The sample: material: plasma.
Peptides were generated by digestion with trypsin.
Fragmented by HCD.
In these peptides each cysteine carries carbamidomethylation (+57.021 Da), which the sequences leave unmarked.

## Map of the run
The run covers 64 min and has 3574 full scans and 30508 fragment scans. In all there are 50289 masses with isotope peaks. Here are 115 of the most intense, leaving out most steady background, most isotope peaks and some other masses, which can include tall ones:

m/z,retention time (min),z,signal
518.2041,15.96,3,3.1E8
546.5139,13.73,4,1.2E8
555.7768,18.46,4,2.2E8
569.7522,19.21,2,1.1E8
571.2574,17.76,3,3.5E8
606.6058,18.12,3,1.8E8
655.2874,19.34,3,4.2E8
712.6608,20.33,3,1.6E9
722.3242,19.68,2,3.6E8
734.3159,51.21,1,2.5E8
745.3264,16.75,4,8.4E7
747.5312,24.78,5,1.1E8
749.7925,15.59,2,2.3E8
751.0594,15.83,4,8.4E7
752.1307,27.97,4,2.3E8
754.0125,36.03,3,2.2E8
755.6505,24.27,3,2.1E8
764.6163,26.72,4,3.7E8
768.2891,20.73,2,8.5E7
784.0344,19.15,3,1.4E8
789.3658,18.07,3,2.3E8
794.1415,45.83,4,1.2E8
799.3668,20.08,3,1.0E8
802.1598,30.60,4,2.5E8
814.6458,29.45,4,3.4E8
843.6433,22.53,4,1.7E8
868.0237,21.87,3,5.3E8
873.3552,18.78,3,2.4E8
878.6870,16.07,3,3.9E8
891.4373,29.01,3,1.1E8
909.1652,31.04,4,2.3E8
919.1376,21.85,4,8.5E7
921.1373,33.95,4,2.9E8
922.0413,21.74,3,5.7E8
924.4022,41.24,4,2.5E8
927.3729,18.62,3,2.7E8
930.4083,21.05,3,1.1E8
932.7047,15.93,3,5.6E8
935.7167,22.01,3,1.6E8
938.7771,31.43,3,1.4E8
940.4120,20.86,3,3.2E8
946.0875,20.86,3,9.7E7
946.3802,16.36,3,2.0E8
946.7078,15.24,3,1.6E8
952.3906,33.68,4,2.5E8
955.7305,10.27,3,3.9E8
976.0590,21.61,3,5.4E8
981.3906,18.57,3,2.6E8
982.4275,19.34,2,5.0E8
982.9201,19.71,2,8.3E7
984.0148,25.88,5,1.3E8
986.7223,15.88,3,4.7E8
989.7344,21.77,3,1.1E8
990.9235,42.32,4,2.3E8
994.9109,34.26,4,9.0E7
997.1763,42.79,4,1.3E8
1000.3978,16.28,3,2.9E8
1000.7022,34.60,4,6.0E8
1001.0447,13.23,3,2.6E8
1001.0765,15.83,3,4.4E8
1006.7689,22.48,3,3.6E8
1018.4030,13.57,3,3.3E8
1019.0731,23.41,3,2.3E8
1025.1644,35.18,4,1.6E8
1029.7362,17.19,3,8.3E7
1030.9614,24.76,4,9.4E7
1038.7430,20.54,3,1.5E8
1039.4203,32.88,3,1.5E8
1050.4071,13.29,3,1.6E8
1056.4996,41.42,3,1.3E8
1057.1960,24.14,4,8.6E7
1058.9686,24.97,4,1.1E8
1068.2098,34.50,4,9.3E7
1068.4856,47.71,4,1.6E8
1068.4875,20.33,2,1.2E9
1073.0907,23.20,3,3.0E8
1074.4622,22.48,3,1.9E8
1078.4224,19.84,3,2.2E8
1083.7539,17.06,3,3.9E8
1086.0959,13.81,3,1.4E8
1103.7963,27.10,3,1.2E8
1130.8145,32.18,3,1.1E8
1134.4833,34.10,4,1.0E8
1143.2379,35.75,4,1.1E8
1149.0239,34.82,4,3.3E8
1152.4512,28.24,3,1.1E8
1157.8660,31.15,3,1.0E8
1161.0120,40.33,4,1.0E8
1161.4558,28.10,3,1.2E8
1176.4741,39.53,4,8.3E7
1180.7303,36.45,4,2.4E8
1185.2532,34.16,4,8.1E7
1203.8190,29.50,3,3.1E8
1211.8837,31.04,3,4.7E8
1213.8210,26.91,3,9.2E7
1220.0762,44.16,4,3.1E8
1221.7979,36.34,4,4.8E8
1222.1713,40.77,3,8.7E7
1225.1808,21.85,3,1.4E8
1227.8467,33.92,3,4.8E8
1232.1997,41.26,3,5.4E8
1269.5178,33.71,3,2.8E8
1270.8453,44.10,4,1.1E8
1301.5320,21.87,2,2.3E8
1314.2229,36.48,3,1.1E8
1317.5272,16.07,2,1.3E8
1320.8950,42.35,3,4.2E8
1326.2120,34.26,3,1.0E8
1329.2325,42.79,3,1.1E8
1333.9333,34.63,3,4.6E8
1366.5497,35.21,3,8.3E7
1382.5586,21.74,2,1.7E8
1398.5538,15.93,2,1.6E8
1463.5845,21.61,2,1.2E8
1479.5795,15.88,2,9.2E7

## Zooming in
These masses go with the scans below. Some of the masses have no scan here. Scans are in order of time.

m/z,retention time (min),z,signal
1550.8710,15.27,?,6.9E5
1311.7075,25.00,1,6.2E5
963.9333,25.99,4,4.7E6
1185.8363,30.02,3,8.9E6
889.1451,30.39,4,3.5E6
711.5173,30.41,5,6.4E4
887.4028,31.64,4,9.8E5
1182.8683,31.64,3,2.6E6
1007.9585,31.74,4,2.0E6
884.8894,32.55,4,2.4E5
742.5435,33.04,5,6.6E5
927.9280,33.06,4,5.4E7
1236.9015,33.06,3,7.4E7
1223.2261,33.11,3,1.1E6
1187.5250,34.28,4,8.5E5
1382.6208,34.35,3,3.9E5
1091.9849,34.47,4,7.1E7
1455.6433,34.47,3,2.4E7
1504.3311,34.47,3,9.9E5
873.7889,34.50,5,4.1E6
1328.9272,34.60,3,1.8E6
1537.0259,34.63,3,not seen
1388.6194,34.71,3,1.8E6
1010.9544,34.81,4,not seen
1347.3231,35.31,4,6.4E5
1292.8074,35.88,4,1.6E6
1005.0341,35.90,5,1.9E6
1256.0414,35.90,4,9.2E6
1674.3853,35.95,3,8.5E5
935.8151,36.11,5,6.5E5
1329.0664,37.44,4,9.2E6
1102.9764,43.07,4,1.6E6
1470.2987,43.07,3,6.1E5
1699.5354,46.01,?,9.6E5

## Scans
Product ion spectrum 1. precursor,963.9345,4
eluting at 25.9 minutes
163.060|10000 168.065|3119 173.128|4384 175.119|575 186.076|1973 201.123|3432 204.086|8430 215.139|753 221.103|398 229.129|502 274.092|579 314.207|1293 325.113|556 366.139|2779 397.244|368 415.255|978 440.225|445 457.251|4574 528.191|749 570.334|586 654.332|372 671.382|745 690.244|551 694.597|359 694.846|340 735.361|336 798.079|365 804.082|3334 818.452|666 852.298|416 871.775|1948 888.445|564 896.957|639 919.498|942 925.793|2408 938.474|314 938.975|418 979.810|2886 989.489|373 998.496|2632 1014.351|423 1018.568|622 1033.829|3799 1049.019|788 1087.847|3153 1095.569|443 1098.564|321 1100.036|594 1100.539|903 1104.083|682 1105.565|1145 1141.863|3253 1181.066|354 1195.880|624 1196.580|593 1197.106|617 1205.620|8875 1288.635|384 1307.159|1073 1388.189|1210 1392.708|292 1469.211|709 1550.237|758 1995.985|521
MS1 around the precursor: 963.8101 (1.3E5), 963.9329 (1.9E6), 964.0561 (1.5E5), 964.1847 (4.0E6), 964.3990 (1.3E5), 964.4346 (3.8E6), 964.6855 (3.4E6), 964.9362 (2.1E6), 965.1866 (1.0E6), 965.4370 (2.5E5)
Annotated peaks: none
Peptide candidates: not identified

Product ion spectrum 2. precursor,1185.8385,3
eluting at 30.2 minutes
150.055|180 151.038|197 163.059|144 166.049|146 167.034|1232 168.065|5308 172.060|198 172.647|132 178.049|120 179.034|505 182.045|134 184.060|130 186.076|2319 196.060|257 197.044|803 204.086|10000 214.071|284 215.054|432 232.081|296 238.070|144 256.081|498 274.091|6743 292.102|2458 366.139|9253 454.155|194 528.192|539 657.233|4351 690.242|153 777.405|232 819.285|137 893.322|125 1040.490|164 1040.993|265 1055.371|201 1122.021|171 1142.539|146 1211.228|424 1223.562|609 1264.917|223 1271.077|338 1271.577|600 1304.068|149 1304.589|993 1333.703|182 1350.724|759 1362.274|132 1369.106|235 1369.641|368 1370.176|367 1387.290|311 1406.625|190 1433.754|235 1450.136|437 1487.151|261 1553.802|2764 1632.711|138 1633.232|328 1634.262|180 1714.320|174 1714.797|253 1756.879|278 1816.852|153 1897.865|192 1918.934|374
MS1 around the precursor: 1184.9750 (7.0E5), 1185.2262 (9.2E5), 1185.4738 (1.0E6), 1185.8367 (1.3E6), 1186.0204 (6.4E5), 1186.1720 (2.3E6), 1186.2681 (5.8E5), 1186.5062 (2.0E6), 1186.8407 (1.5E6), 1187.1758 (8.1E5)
Annotated peaks: none
Peptide candidates: unidentified

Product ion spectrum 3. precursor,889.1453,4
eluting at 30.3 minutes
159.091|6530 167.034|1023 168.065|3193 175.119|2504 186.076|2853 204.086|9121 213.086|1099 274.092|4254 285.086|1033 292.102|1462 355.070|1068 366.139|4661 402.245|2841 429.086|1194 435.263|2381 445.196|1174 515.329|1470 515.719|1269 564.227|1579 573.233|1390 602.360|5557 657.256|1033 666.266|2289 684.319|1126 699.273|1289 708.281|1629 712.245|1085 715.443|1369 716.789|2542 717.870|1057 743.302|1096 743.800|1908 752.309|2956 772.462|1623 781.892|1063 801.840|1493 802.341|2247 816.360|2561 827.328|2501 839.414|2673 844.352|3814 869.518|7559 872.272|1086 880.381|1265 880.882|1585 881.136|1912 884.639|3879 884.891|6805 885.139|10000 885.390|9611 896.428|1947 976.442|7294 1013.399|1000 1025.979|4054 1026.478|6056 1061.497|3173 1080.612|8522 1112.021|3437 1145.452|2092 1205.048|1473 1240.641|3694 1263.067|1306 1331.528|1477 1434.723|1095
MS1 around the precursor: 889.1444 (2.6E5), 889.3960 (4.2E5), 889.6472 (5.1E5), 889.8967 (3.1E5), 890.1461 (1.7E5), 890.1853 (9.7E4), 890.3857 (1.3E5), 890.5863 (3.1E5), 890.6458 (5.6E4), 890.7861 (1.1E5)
Annotated peaks: 175.12 is y1 +R, 402.25 is y4 +GAV, 515.33 is y5 +L, 602.36 is y6 +S, 715.44 is y7 +I, 772.46 is y8 +G, 869.52 is y9 +P, 435.26 is y9^2, 1080.61 is y11 +PN, 1240.64 is y12 +C, 1434.72 is y14 +GH, 717.87 is y14^2, 781.89 is y16^2 +GA, 896.43 is y18^2 +DN, 976.44 is y19^2 +C, 1025.98 is y20^2 +V, 684.32 is y20^3, 1061.50 is y21^2 +A, 1112.02 is y22^2 +T, 1205.05 is y24^2 +GE, 445.20 is b3 +QCR, 844.35 is b7, 515.72 is b8^2 +W, 1145.45 is b9 +D, 573.23 is b9^2, 1331.53 is b11 +GE, 666.27 is b11^2, 716.79 is b12^2 +T, 752.31 is b13^2 +A, 801.84 is b14^2 +V, 827.33 is b7-NH3, 1013.40 is b8-NH3, 564.23 is b9-H2O^2, 657.26 is b11-H2O^2, 708.28 is b12-NH3^2, 743.30 is b13-H2O^2, 743.80 is b13-NH3^2, 816.36 is a7, 884.64 is precursor-H2O^4, 884.89 is precursor-NH3^4, 159.09 is imm W, 802.34 is b14^2+i, 885.14 is precursor-NH3^4+i, 885.39 is precursor-NH3^4+2i, 1026.48 is y20^2+i
Peptide candidates: {"QCRPNGMWDGETAVCDNGAGHCPNPGISLGAVR": "high"}

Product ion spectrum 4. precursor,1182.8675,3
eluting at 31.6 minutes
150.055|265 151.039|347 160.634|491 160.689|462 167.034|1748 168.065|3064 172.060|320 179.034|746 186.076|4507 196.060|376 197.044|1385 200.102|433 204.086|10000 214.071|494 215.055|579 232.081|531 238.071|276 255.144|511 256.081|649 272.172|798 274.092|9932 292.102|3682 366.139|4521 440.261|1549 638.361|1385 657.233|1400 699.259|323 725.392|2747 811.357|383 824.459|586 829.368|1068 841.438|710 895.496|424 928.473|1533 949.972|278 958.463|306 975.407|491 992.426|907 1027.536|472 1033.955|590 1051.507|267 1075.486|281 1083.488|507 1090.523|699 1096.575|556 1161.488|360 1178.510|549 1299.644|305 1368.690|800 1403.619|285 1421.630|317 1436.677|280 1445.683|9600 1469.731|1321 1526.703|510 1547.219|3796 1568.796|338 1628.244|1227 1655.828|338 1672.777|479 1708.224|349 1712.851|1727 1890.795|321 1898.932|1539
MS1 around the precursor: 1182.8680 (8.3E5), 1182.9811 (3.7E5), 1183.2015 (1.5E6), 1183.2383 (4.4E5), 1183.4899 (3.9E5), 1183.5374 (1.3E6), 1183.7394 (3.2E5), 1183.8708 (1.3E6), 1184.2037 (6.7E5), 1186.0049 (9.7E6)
Annotated peaks: 272.17 is y2 +PR, 440.26 is y4 +PA, 638.36 is y6 +PT, 725.39 is y7 +S, 824.46 is y8 +V, 895.50 is y9 +A, 1096.58 is y11 +SN, 1368.69 is y14 +GSQ, 1469.73 is y15 +T, 1568.80 is y16 +V, 1655.83 is y17 +S, 1712.85 is y18 +G, 1898.93 is y19 +W, 949.97 is y19^2, 255.14 is y2-NH3, 1436.68 is y28-H3PO4^2
Peptide candidates: {"NLM[Oxidation]AMAQET[Phospho]GDNLYWGSVTGSQSNAVSPTPAPR": "very low", "NLM[Oxidation]AMAQETGDNLY[Phospho]WGSVTGSQSNAVSPTPAPR": "very low", "NLMAM[Oxidation]AQET[Phospho]GDNLYWGSVTGSQSNAVSPTPAPR": "very low"}
Localization is not certain.

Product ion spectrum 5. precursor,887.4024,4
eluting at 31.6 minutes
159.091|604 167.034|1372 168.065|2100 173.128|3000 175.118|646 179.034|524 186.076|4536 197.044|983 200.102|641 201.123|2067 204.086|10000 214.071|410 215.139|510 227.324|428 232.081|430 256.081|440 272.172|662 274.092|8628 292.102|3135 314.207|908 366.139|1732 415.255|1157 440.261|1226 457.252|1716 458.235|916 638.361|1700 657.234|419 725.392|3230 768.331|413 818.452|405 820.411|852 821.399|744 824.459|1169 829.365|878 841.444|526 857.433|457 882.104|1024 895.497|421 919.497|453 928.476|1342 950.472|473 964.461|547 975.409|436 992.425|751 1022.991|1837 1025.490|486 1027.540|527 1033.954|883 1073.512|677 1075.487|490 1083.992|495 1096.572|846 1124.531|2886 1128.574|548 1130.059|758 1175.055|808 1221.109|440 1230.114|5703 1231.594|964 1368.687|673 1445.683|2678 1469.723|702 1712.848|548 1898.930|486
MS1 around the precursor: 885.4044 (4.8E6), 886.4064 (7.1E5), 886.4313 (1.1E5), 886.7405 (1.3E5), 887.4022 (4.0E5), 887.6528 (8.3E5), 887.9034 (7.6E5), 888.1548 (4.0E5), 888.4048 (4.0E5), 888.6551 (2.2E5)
Annotated peaks: 175.12 is y1 +R, 272.17 is y2 +P, 440.26 is y4 +PA, 638.36 is y6 +PT, 725.39 is y7 +S, 824.46 is y8 +V, 895.50 is y9 +A, 1096.57 is y11 +SN, 1368.69 is y14 +GSQ, 1469.72 is y15 +T, 1712.85 is y18 +GSV, 1898.93 is y19 +W, 159.09 is imm W
Peptide candidates: {"NLM[Oxidation]AMAQETGDNLY[Phospho]WGSVTGSQSNAVSPTPAPR": "low", "NLM[Oxidation]AMAQET[Phospho]GDNLYWGSVTGSQSNAVSPTPAPR": "very low", "NLMAM[Oxidation]AQET[Phospho]GDNLYWGSVTGSQSNAVSPTPAPR": "very low"}
Localization is not certain.

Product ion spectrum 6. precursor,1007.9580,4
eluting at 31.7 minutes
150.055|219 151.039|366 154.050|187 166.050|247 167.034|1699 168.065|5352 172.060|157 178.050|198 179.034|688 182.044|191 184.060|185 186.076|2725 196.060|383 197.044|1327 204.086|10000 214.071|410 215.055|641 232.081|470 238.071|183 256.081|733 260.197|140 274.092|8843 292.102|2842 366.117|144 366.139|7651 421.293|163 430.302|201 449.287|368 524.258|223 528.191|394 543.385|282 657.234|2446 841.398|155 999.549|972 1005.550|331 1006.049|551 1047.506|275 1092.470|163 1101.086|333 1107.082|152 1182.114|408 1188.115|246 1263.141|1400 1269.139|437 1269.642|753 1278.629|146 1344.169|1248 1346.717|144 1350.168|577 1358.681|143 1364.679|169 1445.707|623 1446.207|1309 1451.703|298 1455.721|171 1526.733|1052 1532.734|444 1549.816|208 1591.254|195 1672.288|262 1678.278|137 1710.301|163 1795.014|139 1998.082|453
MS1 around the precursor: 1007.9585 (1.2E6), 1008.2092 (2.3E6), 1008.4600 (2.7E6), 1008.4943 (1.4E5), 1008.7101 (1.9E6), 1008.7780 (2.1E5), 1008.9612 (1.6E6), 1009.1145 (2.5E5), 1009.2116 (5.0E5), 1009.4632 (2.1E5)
Annotated peaks: 260.20 is y2 +IK, 430.30 is y4 +GL, 543.39 is y5 +I, 449.29 is b4, 421.29 is a4, 168.07 is oxonium HexNAc-2H2O, 186.08 is oxonium HexNAc-H2O, 204.09 is oxonium HexNAc, 366.14 is oxonium HexHexNAc, 528.19 is oxonium Hex2HexNAc, 999.55 is Y1^2, 1101.09 is Y2^2, 1182.11 is Y3^2, 1263.14 is Y4^2, 1344.17 is Y5^2, 1795.01 is Y0, 1998.08 is Y1
Peptide candidates: {"VVLHPNYSQVDIGLIK carrying about 2232 Da of N-glycan of unsettled composition, taking the precursor as the M+2 isotope peak": "fairly high"}

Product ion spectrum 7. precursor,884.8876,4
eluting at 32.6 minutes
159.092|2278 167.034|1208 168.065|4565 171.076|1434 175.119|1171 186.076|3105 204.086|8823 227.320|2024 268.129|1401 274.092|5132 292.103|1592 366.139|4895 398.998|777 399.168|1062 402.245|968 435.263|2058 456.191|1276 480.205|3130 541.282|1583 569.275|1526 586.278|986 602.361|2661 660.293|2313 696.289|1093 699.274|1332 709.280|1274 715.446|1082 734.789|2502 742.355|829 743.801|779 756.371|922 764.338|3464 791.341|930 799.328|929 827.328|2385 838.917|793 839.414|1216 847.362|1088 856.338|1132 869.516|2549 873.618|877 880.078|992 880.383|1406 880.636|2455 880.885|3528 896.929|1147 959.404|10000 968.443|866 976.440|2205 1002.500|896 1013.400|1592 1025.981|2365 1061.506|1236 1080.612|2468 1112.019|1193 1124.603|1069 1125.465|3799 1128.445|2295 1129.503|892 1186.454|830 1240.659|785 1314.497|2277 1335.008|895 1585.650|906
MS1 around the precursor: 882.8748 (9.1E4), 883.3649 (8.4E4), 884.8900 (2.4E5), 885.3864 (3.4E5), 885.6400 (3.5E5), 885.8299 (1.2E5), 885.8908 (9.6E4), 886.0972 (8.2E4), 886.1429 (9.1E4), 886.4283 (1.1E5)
Relative to scan 3, the neutral mass is about 17.03 Da lighter. Shared peaks include scan 3's y9, y9^2, y11, y12, y19^2, y20^2, y21^2 and y22^2. Moved by the same mass, divided by the ion's charge: scan 3's b7 to 827.33, b9 to 1128.45, b11 to 1314.50, b13^2 to 743.80.
Annotated peaks: 175.12 is y1 +R, 402.25 is y4 +GAV, 602.36 is y6 +SL, 715.45 is y7 +I, 869.52 is y9 +PG, 435.26 is y9^2, 1080.61 is y11 +PN, 1240.66 is y12 +C, 838.92 is y17^2, 976.44 is y19^2 +CD, 1025.98 is y20^2 +V, 1061.51 is y21^2 +A, 1112.02 is y22^2 +T, 696.29 is b6, 827.33 is b7 +M, 1013.40 is b8 +W, 1128.45 is b9 +D, 1314.50 is b11 +GE, 743.80 is b13^2 +TA, 1585.65 is b14 +V, 699.27 is b12-H2O^2, 734.79 is b13-H2O^2, 799.33 is a7, 880.38 is precursor-H2O^4, 880.64 is precursor-NH3^4, 159.09 is imm W, 839.41 is y17^2+i, 880.89 is precursor-NH3^4+i
Peptide candidates: {"[Gln->pyro-Glu]-QCRPNGMWDGETAVCDNGAGHCPNPGISLGAVR": "high"}

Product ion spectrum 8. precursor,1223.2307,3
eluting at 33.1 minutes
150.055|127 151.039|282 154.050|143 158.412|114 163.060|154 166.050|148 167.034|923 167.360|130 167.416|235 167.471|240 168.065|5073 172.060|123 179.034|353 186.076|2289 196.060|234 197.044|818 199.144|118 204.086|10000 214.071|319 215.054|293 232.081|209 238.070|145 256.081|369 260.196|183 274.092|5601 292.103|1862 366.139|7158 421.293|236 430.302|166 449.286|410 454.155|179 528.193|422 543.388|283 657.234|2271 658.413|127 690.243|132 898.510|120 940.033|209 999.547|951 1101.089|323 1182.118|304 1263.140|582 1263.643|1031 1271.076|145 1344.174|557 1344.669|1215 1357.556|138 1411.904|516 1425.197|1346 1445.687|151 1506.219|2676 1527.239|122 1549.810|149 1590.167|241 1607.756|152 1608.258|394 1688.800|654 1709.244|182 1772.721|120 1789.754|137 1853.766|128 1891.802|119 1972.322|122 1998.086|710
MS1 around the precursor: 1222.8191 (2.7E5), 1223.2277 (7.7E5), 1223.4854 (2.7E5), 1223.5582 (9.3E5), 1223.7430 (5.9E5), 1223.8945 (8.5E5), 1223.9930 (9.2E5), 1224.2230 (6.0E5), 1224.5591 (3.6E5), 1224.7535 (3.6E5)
Annotated peaks: 260.20 is y2 +IK, 430.30 is y4 +GL, 543.39 is y5 +I, 658.41 is y6 +D, 199.14 is b2 +VV, 449.29 is b4 +LH, 421.29 is a4, 168.07 is oxonium HexNAc-2H2O, 186.08 is oxonium HexNAc-H2O, 204.09 is oxonium HexNAc, 274.09 is oxonium NeuAc-H2O, 292.10 is oxonium NeuAc, 366.14 is oxonium HexHexNAc, 528.19 is oxonium Hex2HexNAc, 657.23 is oxonium HexHexNAcNeuAc, 999.55 is Y1^2, 1101.09 is Y2^2, 1182.12 is Y3^2, 1263.14 is Y4^2, 1344.17 is Y5^2, 1998.09 is Y1, 1263.64 is Y4^2+i, 1344.67 is Y5^2+i
Peptide candidates: {"VVLHPN[Glycan:HexNAc3Hex6NeuAc1]YSQVDIGLIK": "fairly high"}

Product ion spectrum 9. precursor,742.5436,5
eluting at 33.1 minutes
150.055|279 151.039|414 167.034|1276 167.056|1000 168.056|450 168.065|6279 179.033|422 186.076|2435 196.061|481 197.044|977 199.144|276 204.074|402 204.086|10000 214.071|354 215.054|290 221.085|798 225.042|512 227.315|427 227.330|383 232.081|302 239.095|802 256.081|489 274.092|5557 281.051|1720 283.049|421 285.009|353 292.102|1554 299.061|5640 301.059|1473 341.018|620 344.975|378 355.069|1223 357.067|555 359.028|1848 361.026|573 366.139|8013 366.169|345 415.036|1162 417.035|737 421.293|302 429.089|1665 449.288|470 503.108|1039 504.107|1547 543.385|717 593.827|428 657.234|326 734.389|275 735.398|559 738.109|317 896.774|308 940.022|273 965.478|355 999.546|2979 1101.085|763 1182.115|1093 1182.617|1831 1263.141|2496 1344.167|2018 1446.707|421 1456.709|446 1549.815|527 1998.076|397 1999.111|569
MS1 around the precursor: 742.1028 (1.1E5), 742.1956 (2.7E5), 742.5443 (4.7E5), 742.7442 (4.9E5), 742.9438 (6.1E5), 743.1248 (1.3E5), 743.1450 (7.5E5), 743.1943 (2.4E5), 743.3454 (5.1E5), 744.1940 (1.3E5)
Annotated peaks: 543.39 is y5, 199.14 is b2 +VV, 449.29 is b4 +LH, 421.29 is a4, 168.07 is oxonium HexNAc-2H2O, 186.08 is oxonium HexNAc-H2O, 204.09 is oxonium HexNAc, 274.09 is oxonium NeuAc-H2O, 292.10 is oxonium NeuAc, 366.14 is oxonium HexHexNAc, 657.23 is oxonium HexHexNAcNeuAc, 734.39 is Y2^3, 999.55 is Y1^2, 1101.09 is Y2^2, 1182.12 is Y3^2, 1263.14 is Y4^2, 1344.17 is Y5^2, 1998.08 is Y1, 1182.62 is Y3^2+i
Peptide candidates: {"VVLHPN[Glycan:HexNAc4Hex5NeuAc1]YSQVDIGLIK": "fairly high"}

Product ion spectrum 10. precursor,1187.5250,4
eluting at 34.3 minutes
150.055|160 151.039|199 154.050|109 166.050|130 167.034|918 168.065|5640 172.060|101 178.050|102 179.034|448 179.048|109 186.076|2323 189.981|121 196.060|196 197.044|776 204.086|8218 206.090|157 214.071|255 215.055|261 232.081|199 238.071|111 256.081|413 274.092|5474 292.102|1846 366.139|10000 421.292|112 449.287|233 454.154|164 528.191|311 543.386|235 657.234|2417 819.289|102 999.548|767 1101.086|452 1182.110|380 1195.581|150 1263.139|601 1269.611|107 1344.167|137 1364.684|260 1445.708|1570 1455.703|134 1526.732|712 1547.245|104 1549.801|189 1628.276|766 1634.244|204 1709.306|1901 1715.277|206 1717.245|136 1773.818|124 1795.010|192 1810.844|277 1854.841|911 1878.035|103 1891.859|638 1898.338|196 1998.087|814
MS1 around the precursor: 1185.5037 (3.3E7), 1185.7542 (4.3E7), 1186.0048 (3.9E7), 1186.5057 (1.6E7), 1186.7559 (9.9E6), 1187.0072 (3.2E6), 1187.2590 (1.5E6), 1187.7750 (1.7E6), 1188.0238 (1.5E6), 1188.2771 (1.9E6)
Annotated peaks: none
Peptide candidates: no confident match

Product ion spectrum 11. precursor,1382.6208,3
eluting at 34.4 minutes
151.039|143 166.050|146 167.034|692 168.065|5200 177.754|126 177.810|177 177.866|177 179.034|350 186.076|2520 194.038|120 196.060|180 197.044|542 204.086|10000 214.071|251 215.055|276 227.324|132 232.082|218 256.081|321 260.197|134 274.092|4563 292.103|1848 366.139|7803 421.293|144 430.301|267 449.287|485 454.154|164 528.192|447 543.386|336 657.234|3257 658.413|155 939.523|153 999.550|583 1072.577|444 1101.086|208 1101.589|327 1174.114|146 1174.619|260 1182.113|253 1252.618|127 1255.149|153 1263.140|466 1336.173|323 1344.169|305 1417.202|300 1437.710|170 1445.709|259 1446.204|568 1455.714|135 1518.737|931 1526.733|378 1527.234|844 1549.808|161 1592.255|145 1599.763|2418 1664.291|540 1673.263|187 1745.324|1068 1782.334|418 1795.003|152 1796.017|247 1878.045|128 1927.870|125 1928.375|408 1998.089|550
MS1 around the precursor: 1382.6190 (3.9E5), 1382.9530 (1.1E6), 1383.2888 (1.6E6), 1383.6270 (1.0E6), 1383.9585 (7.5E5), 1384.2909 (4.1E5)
Annotated peaks: 260.20 is y2 +IK, 430.30 is y4 +GL, 543.39 is y5 +I, 658.41 is y6 +D, 449.29 is b4, 421.29 is a4, 168.07 is oxonium HexNAc-2H2O, 186.08 is oxonium HexNAc-H2O, 204.09 is oxonium HexNAc, 274.09 is oxonium NeuAc-H2O, 292.10 is oxonium NeuAc, 366.14 is oxonium HexHexNAc, 528.19 is oxonium Hex2HexNAc, 657.23 is oxonium HexHexNAcNeuAc, 999.55 is Y1^2, 1072.58 is Y1+Fuc^2, 1101.09 is Y2^2, 1174.11 is Y2+Fuc^2, 1182.11 is Y3^2, 1263.14 is Y4^2, 1344.17 is Y5^2, 1795.00 is Y0, 1998.09 is Y1, 1101.59 is Y2^2+i, 1174.62 is Y2+Fuc^2+i, 1796.02 is Y0+i
Peptide candidates: {"VVLHPN[Glycan:HexNAc4Hex5Fuc1NeuAc2]YSQVDIGLIK": "fairly high"}

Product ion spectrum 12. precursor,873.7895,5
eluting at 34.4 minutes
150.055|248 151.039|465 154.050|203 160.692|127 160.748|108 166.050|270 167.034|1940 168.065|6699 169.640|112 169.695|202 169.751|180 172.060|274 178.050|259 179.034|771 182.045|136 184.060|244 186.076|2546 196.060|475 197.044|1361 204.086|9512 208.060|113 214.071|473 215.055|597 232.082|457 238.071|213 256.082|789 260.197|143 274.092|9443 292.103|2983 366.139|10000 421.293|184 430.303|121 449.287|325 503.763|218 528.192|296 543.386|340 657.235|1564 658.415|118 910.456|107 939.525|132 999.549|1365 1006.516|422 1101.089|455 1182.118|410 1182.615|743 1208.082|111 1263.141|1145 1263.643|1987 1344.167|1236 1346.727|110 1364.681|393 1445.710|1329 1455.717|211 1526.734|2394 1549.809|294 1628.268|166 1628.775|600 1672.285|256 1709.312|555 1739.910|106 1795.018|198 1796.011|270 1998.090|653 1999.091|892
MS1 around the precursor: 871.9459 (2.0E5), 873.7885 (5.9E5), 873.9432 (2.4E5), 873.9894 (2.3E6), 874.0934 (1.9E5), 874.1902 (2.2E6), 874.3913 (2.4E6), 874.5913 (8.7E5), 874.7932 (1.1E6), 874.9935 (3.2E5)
Annotated peaks: 260.20 is y2 +IK, 430.30 is y4 +GL, 543.39 is y5 +I, 658.42 is y6 +D, 1346.73 is y12, 449.29 is b4, 421.29 is a4, 168.07 is oxonium HexNAc-2H2O, 186.08 is oxonium HexNAc-H2O, 204.09 is oxonium HexNAc, 274.09 is oxonium NeuAc-H2O, 292.10 is oxonium NeuAc, 366.14 is oxonium HexHexNAc, 528.19 is oxonium Hex2HexNAc, 657.24 is oxonium HexHexNAcNeuAc, 999.55 is Y1^2, 1101.09 is Y2^2, 1182.12 is Y3^2, 1263.14 is Y4^2, 1344.17 is Y5^2, 1795.02 is Y0, 1998.09 is Y1, 1182.62 is Y3^2+i, 1263.64 is Y4^2+i, 1796.01 is Y0+i, 1999.09 is Y1+i
Peptide candidates: {"VVLHPN[Glycan:HexNAc5Hex6NeuAc2]YSQVDIGLIK": "fairly high"}

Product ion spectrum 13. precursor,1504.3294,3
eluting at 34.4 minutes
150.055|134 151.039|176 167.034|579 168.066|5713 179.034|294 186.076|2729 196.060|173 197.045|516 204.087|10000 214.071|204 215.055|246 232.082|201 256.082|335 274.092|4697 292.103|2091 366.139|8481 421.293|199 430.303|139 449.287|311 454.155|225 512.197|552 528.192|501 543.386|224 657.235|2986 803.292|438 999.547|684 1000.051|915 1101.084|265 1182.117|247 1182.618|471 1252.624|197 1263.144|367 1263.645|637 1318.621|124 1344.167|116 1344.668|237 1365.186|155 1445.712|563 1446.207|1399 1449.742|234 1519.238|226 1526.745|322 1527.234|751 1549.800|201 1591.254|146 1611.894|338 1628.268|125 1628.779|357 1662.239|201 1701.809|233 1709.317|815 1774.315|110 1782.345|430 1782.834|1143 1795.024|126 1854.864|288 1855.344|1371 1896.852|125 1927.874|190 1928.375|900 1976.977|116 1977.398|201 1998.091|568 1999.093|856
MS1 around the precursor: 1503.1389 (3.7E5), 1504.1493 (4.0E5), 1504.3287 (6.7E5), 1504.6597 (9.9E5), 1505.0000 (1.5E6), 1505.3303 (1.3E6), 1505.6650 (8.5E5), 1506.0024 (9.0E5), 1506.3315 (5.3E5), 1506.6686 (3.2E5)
Annotated peaks: 430.30 is y4, 543.39 is y5 +I, 449.29 is b4, 1252.62 is b11, 421.29 is a4, 168.07 is oxonium HexNAc-2H2O, 186.08 is oxonium HexNAc-H2O, 204.09 is oxonium HexNAc, 274.09 is oxonium NeuAc-H2O, 292.10 is oxonium NeuAc, 366.14 is oxonium HexHexNAc, 512.20 is oxonium HexHexNAcFuc, 528.19 is oxonium Hex2HexNAc, 657.24 is oxonium HexHexNAcNeuAc, 999.55 is Y1^2, 1101.08 is Y2^2, 1182.12 is Y3^2, 1263.14 is Y4^2, 1344.17 is Y5^2, 1795.02 is Y0, 1998.09 is Y1, 1000.05 is Y1^2+i, 1182.62 is Y3^2+i, 1263.65 is Y4^2+i, 1344.67 is Y5^2+i, 1999.09 is Y1+i
Peptide candidates: {"VVLHPN[Glycan:HexNAc5Hex6Fuc1NeuAc2]YSQVDIGLIK": "fairly high"}

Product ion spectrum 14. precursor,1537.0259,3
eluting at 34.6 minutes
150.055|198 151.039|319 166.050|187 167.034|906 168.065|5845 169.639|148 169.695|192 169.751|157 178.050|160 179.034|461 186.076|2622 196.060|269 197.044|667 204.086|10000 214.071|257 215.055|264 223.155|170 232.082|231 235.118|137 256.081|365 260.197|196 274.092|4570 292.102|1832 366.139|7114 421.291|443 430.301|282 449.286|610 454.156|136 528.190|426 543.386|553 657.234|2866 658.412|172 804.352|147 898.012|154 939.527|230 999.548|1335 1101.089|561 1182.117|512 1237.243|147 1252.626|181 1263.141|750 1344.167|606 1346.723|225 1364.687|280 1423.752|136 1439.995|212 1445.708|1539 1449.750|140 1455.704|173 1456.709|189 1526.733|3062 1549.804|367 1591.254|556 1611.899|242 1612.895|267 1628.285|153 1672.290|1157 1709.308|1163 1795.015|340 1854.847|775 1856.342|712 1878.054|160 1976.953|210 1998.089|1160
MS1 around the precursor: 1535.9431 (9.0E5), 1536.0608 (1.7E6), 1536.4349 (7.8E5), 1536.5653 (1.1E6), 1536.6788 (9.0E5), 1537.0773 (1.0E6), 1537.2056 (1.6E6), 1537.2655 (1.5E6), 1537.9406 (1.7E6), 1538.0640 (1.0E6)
Annotated peaks: 260.20 is y2 +IK, 430.30 is y4 +GL, 543.39 is y5 +I, 658.41 is y6 +D, 1346.72 is y12, 449.29 is b4, 1252.63 is b11, 421.29 is a4, 168.07 is oxonium HexNAc-2H2O, 186.08 is oxonium HexNAc-H2O, 204.09 is oxonium HexNAc, 274.09 is oxonium NeuAc-H2O, 292.10 is oxonium NeuAc, 366.14 is oxonium HexHexNAc, 528.19 is oxonium Hex2HexNAc, 657.23 is oxonium HexHexNAcNeuAc, 898.01 is Y0^2, 999.55 is Y1^2, 1101.09 is Y2^2, 1182.12 is Y3^2, 1263.14 is Y4^2, 1344.17 is Y5^2, 1795.02 is Y0, 1998.09 is Y1, 235.12 is HP internal
Peptide candidates: {"VVLHPNYSQVDIGLIK carrying about 2814 Da of N-glycan of unsettled composition": "fairly high"}

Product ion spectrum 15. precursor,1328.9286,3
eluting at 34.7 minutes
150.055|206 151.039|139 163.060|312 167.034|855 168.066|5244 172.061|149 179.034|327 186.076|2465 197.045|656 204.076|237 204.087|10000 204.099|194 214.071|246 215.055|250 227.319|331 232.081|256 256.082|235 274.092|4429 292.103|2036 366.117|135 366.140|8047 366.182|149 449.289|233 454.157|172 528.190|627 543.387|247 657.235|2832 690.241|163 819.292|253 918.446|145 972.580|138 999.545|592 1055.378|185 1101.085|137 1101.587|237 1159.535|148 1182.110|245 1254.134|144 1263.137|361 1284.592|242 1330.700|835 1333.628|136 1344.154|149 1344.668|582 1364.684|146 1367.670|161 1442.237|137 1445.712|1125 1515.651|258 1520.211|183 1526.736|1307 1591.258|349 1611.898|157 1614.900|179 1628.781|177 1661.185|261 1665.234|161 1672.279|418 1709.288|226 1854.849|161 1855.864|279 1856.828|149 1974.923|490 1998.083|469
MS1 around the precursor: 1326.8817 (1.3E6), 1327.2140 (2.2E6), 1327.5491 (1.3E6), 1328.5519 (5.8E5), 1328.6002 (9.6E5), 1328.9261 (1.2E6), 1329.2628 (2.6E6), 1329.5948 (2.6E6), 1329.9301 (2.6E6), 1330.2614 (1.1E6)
Annotated peaks: 543.39 is y5, 972.58 is y9, 449.29 is b4, 168.07 is oxonium HexNAc-2H2O, 186.08 is oxonium HexNAc-H2O, 204.09 is oxonium HexNAc, 366.14 is oxonium HexHexNAc, 528.19 is oxonium Hex2HexNAc, 999.55 is Y1^2, 1101.09 is Y2^2, 1182.11 is Y3^2, 1263.14 is Y4^2, 1344.15 is Y5^2, 1998.08 is Y1, 1101.59 is Y2^2+i
Peptide candidates: {"VVLHPNYSQVDIGLIK carrying about 2189 Da of N-glycan of unsettled composition, taking the precursor as the M+1 isotope peak": "fairly high"}

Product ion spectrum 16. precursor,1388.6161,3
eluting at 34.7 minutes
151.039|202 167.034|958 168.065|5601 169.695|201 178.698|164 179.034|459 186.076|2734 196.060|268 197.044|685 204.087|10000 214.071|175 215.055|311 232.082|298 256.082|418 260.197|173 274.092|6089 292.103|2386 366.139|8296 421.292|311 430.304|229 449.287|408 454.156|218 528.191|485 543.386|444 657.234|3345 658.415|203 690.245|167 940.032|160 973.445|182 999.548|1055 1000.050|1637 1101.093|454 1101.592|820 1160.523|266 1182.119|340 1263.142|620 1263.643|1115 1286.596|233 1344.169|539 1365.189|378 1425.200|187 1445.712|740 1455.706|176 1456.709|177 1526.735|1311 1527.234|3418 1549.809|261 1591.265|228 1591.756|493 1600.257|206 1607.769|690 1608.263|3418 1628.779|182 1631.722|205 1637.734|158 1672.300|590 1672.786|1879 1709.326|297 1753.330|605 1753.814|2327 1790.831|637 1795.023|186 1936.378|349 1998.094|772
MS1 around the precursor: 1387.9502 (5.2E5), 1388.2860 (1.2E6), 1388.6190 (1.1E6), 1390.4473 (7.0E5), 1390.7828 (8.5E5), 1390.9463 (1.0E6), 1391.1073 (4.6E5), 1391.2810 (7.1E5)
Annotated peaks: 260.20 is y2 +IK, 430.30 is y4 +GL, 543.39 is y5 +I, 658.42 is y6 +D, 449.29 is b4, 421.29 is a4, 168.07 is oxonium HexNAc-2H2O, 186.08 is oxonium HexNAc-H2O, 204.09 is oxonium HexNAc, 274.09 is oxonium NeuAc-H2O, 292.10 is oxonium NeuAc, 366.14 is oxonium HexHexNAc, 528.19 is oxonium Hex2HexNAc, 657.23 is oxonium HexHexNAcNeuAc, 999.55 is Y1^2, 1101.09 is Y2^2, 1182.12 is Y3^2, 1263.14 is Y4^2, 1344.17 is Y5^2, 1795.02 is Y0, 1998.09 is Y1, 1000.05 is Y1^2+i, 1101.59 is Y2^2+i, 1263.64 is Y4^2+i
Peptide candidates: {"VVLHPN[Glycan:HexNAc4Hex6NeuAc2]YSQVDIGLIK at M+2": "fairly high"}

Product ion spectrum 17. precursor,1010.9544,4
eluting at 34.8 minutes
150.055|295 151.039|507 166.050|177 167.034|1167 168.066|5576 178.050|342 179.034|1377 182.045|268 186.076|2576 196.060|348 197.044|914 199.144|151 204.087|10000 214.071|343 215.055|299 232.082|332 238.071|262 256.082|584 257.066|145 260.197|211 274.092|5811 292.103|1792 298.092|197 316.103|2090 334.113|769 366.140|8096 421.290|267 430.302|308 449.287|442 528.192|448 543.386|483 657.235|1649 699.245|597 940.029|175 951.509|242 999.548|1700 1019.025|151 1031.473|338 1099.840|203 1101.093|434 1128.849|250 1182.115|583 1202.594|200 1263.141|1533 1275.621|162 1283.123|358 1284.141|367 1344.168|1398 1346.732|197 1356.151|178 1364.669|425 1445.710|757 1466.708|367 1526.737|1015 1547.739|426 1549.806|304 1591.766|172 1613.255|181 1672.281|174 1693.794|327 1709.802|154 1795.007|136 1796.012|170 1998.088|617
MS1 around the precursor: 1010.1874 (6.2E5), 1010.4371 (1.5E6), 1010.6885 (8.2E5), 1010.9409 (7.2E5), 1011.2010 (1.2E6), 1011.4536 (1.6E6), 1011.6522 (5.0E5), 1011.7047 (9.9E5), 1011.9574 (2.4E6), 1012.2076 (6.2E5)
Annotated peaks: 260.20 is y2 +IK, 430.30 is y4 +GL, 543.39 is y5 +I, 1346.73 is y12, 199.14 is b2 +VV, 449.29 is b4 +LH, 421.29 is a4, 168.07 is oxonium HexNAc-2H2O, 186.08 is oxonium HexNAc-H2O, 204.09 is oxonium HexNAc, 274.09 is oxonium NeuAc-H2O, 292.10 is oxonium NeuAc, 366.14 is oxonium HexHexNAc, 528.19 is oxonium Hex2HexNAc, 657.24 is oxonium HexHexNAcNeuAc, 999.55 is Y1^2, 1101.09 is Y2^2, 1182.12 is Y3^2, 1263.14 is Y4^2, 1344.17 is Y5^2, 1795.01 is Y0, 1998.09 is Y1, 1796.01 is Y0+i
Peptide candidates: {"VVLHPN[Glycan:HexNAc5Hex4NeuAc2]YSQVDIGLIK": "fairly high"}

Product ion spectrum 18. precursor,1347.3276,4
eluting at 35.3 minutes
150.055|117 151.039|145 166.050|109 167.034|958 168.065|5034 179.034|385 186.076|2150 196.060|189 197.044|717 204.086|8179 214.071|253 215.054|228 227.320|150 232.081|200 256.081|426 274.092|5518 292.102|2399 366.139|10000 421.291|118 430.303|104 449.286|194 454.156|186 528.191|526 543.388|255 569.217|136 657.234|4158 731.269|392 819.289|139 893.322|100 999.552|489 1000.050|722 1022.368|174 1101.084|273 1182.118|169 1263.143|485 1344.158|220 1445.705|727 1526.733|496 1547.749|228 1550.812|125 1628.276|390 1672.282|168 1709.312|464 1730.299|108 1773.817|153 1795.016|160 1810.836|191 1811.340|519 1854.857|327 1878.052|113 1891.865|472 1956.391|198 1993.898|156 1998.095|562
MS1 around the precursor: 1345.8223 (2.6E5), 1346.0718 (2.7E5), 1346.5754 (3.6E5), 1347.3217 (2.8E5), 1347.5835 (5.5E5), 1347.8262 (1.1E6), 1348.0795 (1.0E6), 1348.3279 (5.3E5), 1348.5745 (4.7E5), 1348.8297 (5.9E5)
Annotated peaks: 430.30 is y4, 543.39 is y5 +I, 449.29 is b4, 421.29 is a4, 168.07 is oxonium HexNAc-2H2O, 186.08 is oxonium HexNAc-H2O, 204.09 is oxonium HexNAc, 274.09 is oxonium NeuAc-H2O, 292.10 is oxonium NeuAc, 366.14 is oxonium HexHexNAc, 528.19 is oxonium Hex2HexNAc, 657.23 is oxonium HexHexNAcNeuAc, 999.55 is Y1^2, 1101.08 is Y2^2, 1182.12 is Y3^2, 1263.14 is Y4^2, 1344.16 is Y5^2, 1795.02 is Y0, 1998.10 is Y1, 1000.05 is Y1^2+i
Peptide candidates: {"VVLHPNYSQVDIGLIK with an N-glycan of about 3591 Da, composition not settled": "fairly high"}

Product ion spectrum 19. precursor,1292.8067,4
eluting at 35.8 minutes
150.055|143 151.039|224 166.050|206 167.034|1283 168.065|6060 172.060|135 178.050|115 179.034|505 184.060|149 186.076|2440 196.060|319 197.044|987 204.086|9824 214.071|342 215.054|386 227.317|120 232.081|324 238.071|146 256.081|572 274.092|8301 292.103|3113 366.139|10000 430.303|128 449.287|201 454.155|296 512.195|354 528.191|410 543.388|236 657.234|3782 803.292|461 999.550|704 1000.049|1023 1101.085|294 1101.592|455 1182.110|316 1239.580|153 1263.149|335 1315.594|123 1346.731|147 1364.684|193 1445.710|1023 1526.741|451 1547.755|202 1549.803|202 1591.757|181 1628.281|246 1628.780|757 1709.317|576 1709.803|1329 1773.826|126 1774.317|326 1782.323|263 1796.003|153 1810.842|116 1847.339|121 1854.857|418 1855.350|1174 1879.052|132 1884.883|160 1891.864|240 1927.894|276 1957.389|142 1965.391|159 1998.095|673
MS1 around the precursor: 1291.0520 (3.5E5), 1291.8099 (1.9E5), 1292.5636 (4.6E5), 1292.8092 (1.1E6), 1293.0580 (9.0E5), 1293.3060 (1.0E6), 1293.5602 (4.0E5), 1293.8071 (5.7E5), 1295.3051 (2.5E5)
Annotated peaks: 430.30 is y4, 543.39 is y5 +I, 1346.73 is y12, 449.29 is b4, 168.07 is oxonium HexNAc-2H2O, 186.08 is oxonium HexNAc-H2O, 204.09 is oxonium HexNAc, 274.09 is oxonium NeuAc-H2O, 292.10 is oxonium NeuAc, 366.14 is oxonium HexHexNAc, 512.20 is oxonium HexHexNAcFuc, 528.19 is oxonium Hex2HexNAc, 657.23 is oxonium HexHexNAcNeuAc, 999.55 is Y1^2, 1101.09 is Y2^2, 1182.11 is Y3^2, 1263.15 is Y4^2, 1998.10 is Y1, 1000.05 is Y1^2+i, 1101.59 is Y2^2+i
Peptide candidates: {"VVLHPN[Glycan:HexNAc6Hex7Fuc1NeuAc3]YSQVDIGLIK at M+1": "fairly high"}

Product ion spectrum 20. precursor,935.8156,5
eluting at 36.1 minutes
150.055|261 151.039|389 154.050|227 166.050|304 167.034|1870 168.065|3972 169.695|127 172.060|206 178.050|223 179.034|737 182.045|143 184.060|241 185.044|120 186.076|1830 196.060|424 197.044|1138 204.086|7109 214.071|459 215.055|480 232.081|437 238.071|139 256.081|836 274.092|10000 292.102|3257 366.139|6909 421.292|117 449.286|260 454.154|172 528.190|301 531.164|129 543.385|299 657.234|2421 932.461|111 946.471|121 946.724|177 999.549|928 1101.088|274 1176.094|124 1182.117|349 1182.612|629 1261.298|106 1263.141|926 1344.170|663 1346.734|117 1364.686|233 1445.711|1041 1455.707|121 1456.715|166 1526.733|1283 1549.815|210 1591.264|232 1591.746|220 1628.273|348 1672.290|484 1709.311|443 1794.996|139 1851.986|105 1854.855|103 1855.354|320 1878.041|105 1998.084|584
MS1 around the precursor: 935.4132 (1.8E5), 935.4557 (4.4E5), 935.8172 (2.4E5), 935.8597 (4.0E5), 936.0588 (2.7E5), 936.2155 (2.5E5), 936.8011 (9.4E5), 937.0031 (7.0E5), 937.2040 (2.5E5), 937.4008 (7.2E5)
Annotated peaks: none
Peptide candidates: no reliable match

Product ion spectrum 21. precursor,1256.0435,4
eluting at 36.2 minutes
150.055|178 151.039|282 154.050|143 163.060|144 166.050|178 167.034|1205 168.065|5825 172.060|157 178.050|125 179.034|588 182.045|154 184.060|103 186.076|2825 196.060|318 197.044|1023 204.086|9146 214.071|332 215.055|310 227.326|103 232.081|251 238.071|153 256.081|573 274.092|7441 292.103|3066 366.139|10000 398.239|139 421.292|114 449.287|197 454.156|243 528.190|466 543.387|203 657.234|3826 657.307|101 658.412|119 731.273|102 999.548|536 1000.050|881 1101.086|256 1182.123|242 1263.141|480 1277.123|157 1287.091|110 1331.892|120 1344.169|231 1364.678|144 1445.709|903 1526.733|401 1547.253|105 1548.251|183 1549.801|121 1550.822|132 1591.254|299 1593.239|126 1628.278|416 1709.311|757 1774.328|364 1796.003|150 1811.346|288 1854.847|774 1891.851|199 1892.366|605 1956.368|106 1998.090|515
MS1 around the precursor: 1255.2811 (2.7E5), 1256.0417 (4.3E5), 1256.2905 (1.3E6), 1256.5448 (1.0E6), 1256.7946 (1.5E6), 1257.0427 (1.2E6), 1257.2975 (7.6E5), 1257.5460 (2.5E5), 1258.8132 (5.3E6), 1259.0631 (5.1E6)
Annotated peaks: 543.39 is y5, 658.41 is y6 +D, 449.29 is b4, 421.29 is a4, 168.07 is oxonium HexNAc-2H2O, 186.08 is oxonium HexNAc-H2O, 204.09 is oxonium HexNAc, 274.09 is oxonium NeuAc-H2O, 292.10 is oxonium NeuAc, 366.14 is oxonium HexHexNAc, 528.19 is oxonium Hex2HexNAc, 657.23 is oxonium HexHexNAcNeuAc, 999.55 is Y1^2, 1101.09 is Y2^2, 1182.12 is Y3^2, 1263.14 is Y4^2, 1344.17 is Y5^2, 1998.09 is Y1, 1000.05 is Y1^2+i
Peptide candidates: {"VVLHPN[Glycan:HexNAc6Hex7NeuAc3]YSQVDIGLIK": "fairly high"}

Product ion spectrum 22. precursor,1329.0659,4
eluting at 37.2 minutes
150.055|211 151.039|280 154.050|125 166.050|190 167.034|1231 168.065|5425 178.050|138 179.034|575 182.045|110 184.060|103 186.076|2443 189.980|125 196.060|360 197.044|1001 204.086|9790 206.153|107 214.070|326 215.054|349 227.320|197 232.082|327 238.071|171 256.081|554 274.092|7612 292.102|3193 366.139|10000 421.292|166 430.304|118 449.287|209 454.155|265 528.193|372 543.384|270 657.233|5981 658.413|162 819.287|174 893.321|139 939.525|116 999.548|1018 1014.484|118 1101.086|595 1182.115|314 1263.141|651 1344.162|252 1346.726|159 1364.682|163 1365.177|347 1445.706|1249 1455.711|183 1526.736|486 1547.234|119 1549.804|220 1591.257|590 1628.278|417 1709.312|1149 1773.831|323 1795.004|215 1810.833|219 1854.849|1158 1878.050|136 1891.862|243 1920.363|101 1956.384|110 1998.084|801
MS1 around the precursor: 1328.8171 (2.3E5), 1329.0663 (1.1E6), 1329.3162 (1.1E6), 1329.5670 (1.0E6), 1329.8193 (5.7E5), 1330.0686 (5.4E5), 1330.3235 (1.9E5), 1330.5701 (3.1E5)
Annotated peaks: 430.30 is y4, 543.38 is y5 +I, 658.41 is y6 +D, 1346.73 is y12, 449.29 is b4, 421.29 is a4, 168.07 is oxonium HexNAc-2H2O, 186.08 is oxonium HexNAc-H2O, 204.09 is oxonium HexNAc, 274.09 is oxonium NeuAc-H2O, 292.10 is oxonium NeuAc, 366.14 is oxonium HexHexNAc, 528.19 is oxonium Hex2HexNAc, 657.23 is oxonium HexHexNAcNeuAc, 999.55 is Y1^2, 1101.09 is Y2^2, 1182.12 is Y3^2, 1263.14 is Y4^2, 1344.16 is Y5^2, 1795.00 is Y0, 1998.08 is Y1
Peptide candidates: {"VVLHPN[Glycan:HexNAc6Hex7NeuAc4]YSQVDIGLIK at M+1": "fairly high"}

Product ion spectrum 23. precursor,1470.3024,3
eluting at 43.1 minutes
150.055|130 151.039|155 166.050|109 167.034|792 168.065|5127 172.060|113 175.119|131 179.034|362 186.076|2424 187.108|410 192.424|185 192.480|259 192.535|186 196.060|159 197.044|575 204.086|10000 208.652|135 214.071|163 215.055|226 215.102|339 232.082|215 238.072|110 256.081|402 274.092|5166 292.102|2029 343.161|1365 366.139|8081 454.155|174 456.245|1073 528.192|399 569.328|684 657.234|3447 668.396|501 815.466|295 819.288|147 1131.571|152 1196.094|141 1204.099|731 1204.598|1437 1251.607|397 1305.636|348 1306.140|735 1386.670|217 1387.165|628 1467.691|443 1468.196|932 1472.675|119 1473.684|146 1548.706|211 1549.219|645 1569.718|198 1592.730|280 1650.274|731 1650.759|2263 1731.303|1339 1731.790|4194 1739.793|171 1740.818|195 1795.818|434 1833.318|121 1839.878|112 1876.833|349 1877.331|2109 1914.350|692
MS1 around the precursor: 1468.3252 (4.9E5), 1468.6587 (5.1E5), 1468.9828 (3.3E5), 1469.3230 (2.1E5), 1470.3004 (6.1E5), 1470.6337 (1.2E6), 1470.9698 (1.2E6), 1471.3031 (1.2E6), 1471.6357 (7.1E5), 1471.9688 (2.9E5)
Annotated peaks: 175.12 is y1 +R, 215.10 is b2 +DV, 343.16 is b3 +Q, 456.25 is b4 +I, 569.33 is b5 +I, 668.40 is b6 +V, 815.47 is b7 +F, 187.11 is a2, 168.07 is oxonium HexNAc-2H2O, 186.08 is oxonium HexNAc-H2O, 204.09 is oxonium HexNAc, 274.09 is oxonium NeuAc-H2O, 292.10 is oxonium NeuAc, 366.14 is oxonium HexHexNAc, 528.19 is oxonium Hex2HexNAc, 657.23 is oxonium HexHexNAcNeuAc, 1204.10 is Y1^2, 1305.64 is Y2^2, 1386.67 is Y3^2, 1467.69 is Y4^2, 1548.71 is Y5^2, 1204.60 is Y1^2+i, 1306.14 is Y2^2+i, 1387.17 is Y3^2+i, 1468.20 is Y4^2+i, 1549.22 is Y5^2+i
Peptide candidates: {"DVQIIVFPEDGIHGFN[Glycan:HexNAc4Hex5NeuAc2]FTR": "fairly high"}

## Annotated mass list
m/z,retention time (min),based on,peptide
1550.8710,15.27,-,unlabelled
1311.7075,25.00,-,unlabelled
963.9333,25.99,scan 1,unlabelled
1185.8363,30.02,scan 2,unlabelled
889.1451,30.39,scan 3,QCRPNGMWDGETAVCDNGAGHCPNPGISLGAVR
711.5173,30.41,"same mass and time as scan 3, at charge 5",QCRPNGMWDGETAVCDNGAGHCPNPGISLGAVR
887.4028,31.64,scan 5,NLM[Oxidation]AMAQETGDNLY[Phospho]WGSVTGSQSNAVSPTPAPR (site uncertain)
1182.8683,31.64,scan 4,NLM[Oxidation]AMAQET[Phospho]GDNLYWGSVTGSQSNAVSPTPAPR (site uncertain)
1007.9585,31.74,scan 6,"VVLHPNYSQVDIGLIK with an N-glycan of about 2232 Da, composition not settled, taking the precursor as the M+2 isotope peak"
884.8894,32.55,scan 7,[Gln->pyro-Glu]-QCRPNGMWDGETAVCDNGAGHCPNPGISLGAVR
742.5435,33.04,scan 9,VVLHPN[Glycan:HexNAc4Hex5NeuAc1]YSQVDIGLIK
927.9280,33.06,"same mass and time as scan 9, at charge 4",VVLHPN[Glycan:HexNAc4Hex5NeuAc1]YSQVDIGLIK
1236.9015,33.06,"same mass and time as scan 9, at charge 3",VVLHPN[Glycan:HexNAc4Hex5NeuAc1]YSQVDIGLIK
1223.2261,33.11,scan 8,VVLHPN[Glycan:HexNAc3Hex6NeuAc1]YSQVDIGLIK
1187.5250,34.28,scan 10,unlabelled
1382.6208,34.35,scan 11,VVLHPN[Glycan:HexNAc4Hex5Fuc1NeuAc2]YSQVDIGLIK
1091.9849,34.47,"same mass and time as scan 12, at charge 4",VVLHPN[Glycan:HexNAc5Hex6NeuAc2]YSQVDIGLIK
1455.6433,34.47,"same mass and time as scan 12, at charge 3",VVLHPN[Glycan:HexNAc5Hex6NeuAc2]YSQVDIGLIK
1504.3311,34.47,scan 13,VVLHPN[Glycan:HexNAc5Hex6Fuc1NeuAc2]YSQVDIGLIK
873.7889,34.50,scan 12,VVLHPN[Glycan:HexNAc5Hex6NeuAc2]YSQVDIGLIK
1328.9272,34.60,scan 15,"VVLHPNYSQVDIGLIK with an N-glycan of about 2189 Da, composition not settled, taking the precursor as the M+1 isotope peak"
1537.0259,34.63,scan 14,"VVLHPNYSQVDIGLIK with an N-glycan of about 2814 Da, composition not settled"
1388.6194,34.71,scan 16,VVLHPN[Glycan:HexNAc4Hex6NeuAc2]YSQVDIGLIK at M+2
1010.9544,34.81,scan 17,VVLHPN[Glycan:HexNAc5Hex4NeuAc2]YSQVDIGLIK
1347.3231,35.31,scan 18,VVLHPNYSQVDIGLIK plus an N-glycan near 3591 Da; its composition is open
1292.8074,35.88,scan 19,VVLHPN[Glycan:HexNAc6Hex7Fuc1NeuAc3]YSQVDIGLIK at M+1
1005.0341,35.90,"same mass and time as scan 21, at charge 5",VVLHPN[Glycan:HexNAc6Hex7NeuAc3]YSQVDIGLIK
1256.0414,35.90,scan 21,VVLHPN[Glycan:HexNAc6Hex7NeuAc3]YSQVDIGLIK
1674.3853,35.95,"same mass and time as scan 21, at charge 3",VVLHPN[Glycan:HexNAc6Hex7NeuAc3]YSQVDIGLIK
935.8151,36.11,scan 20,unlabelled
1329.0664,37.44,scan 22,VVLHPN[Glycan:HexNAc6Hex7NeuAc4]YSQVDIGLIK at M+1
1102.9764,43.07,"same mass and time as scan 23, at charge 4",DVQIIVFPEDGIHGFN[Glycan:HexNAc4Hex5NeuAc2]FTR
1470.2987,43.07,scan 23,DVQIIVFPEDGIHGFN[Glycan:HexNAc4Hex5NeuAc2]FTR
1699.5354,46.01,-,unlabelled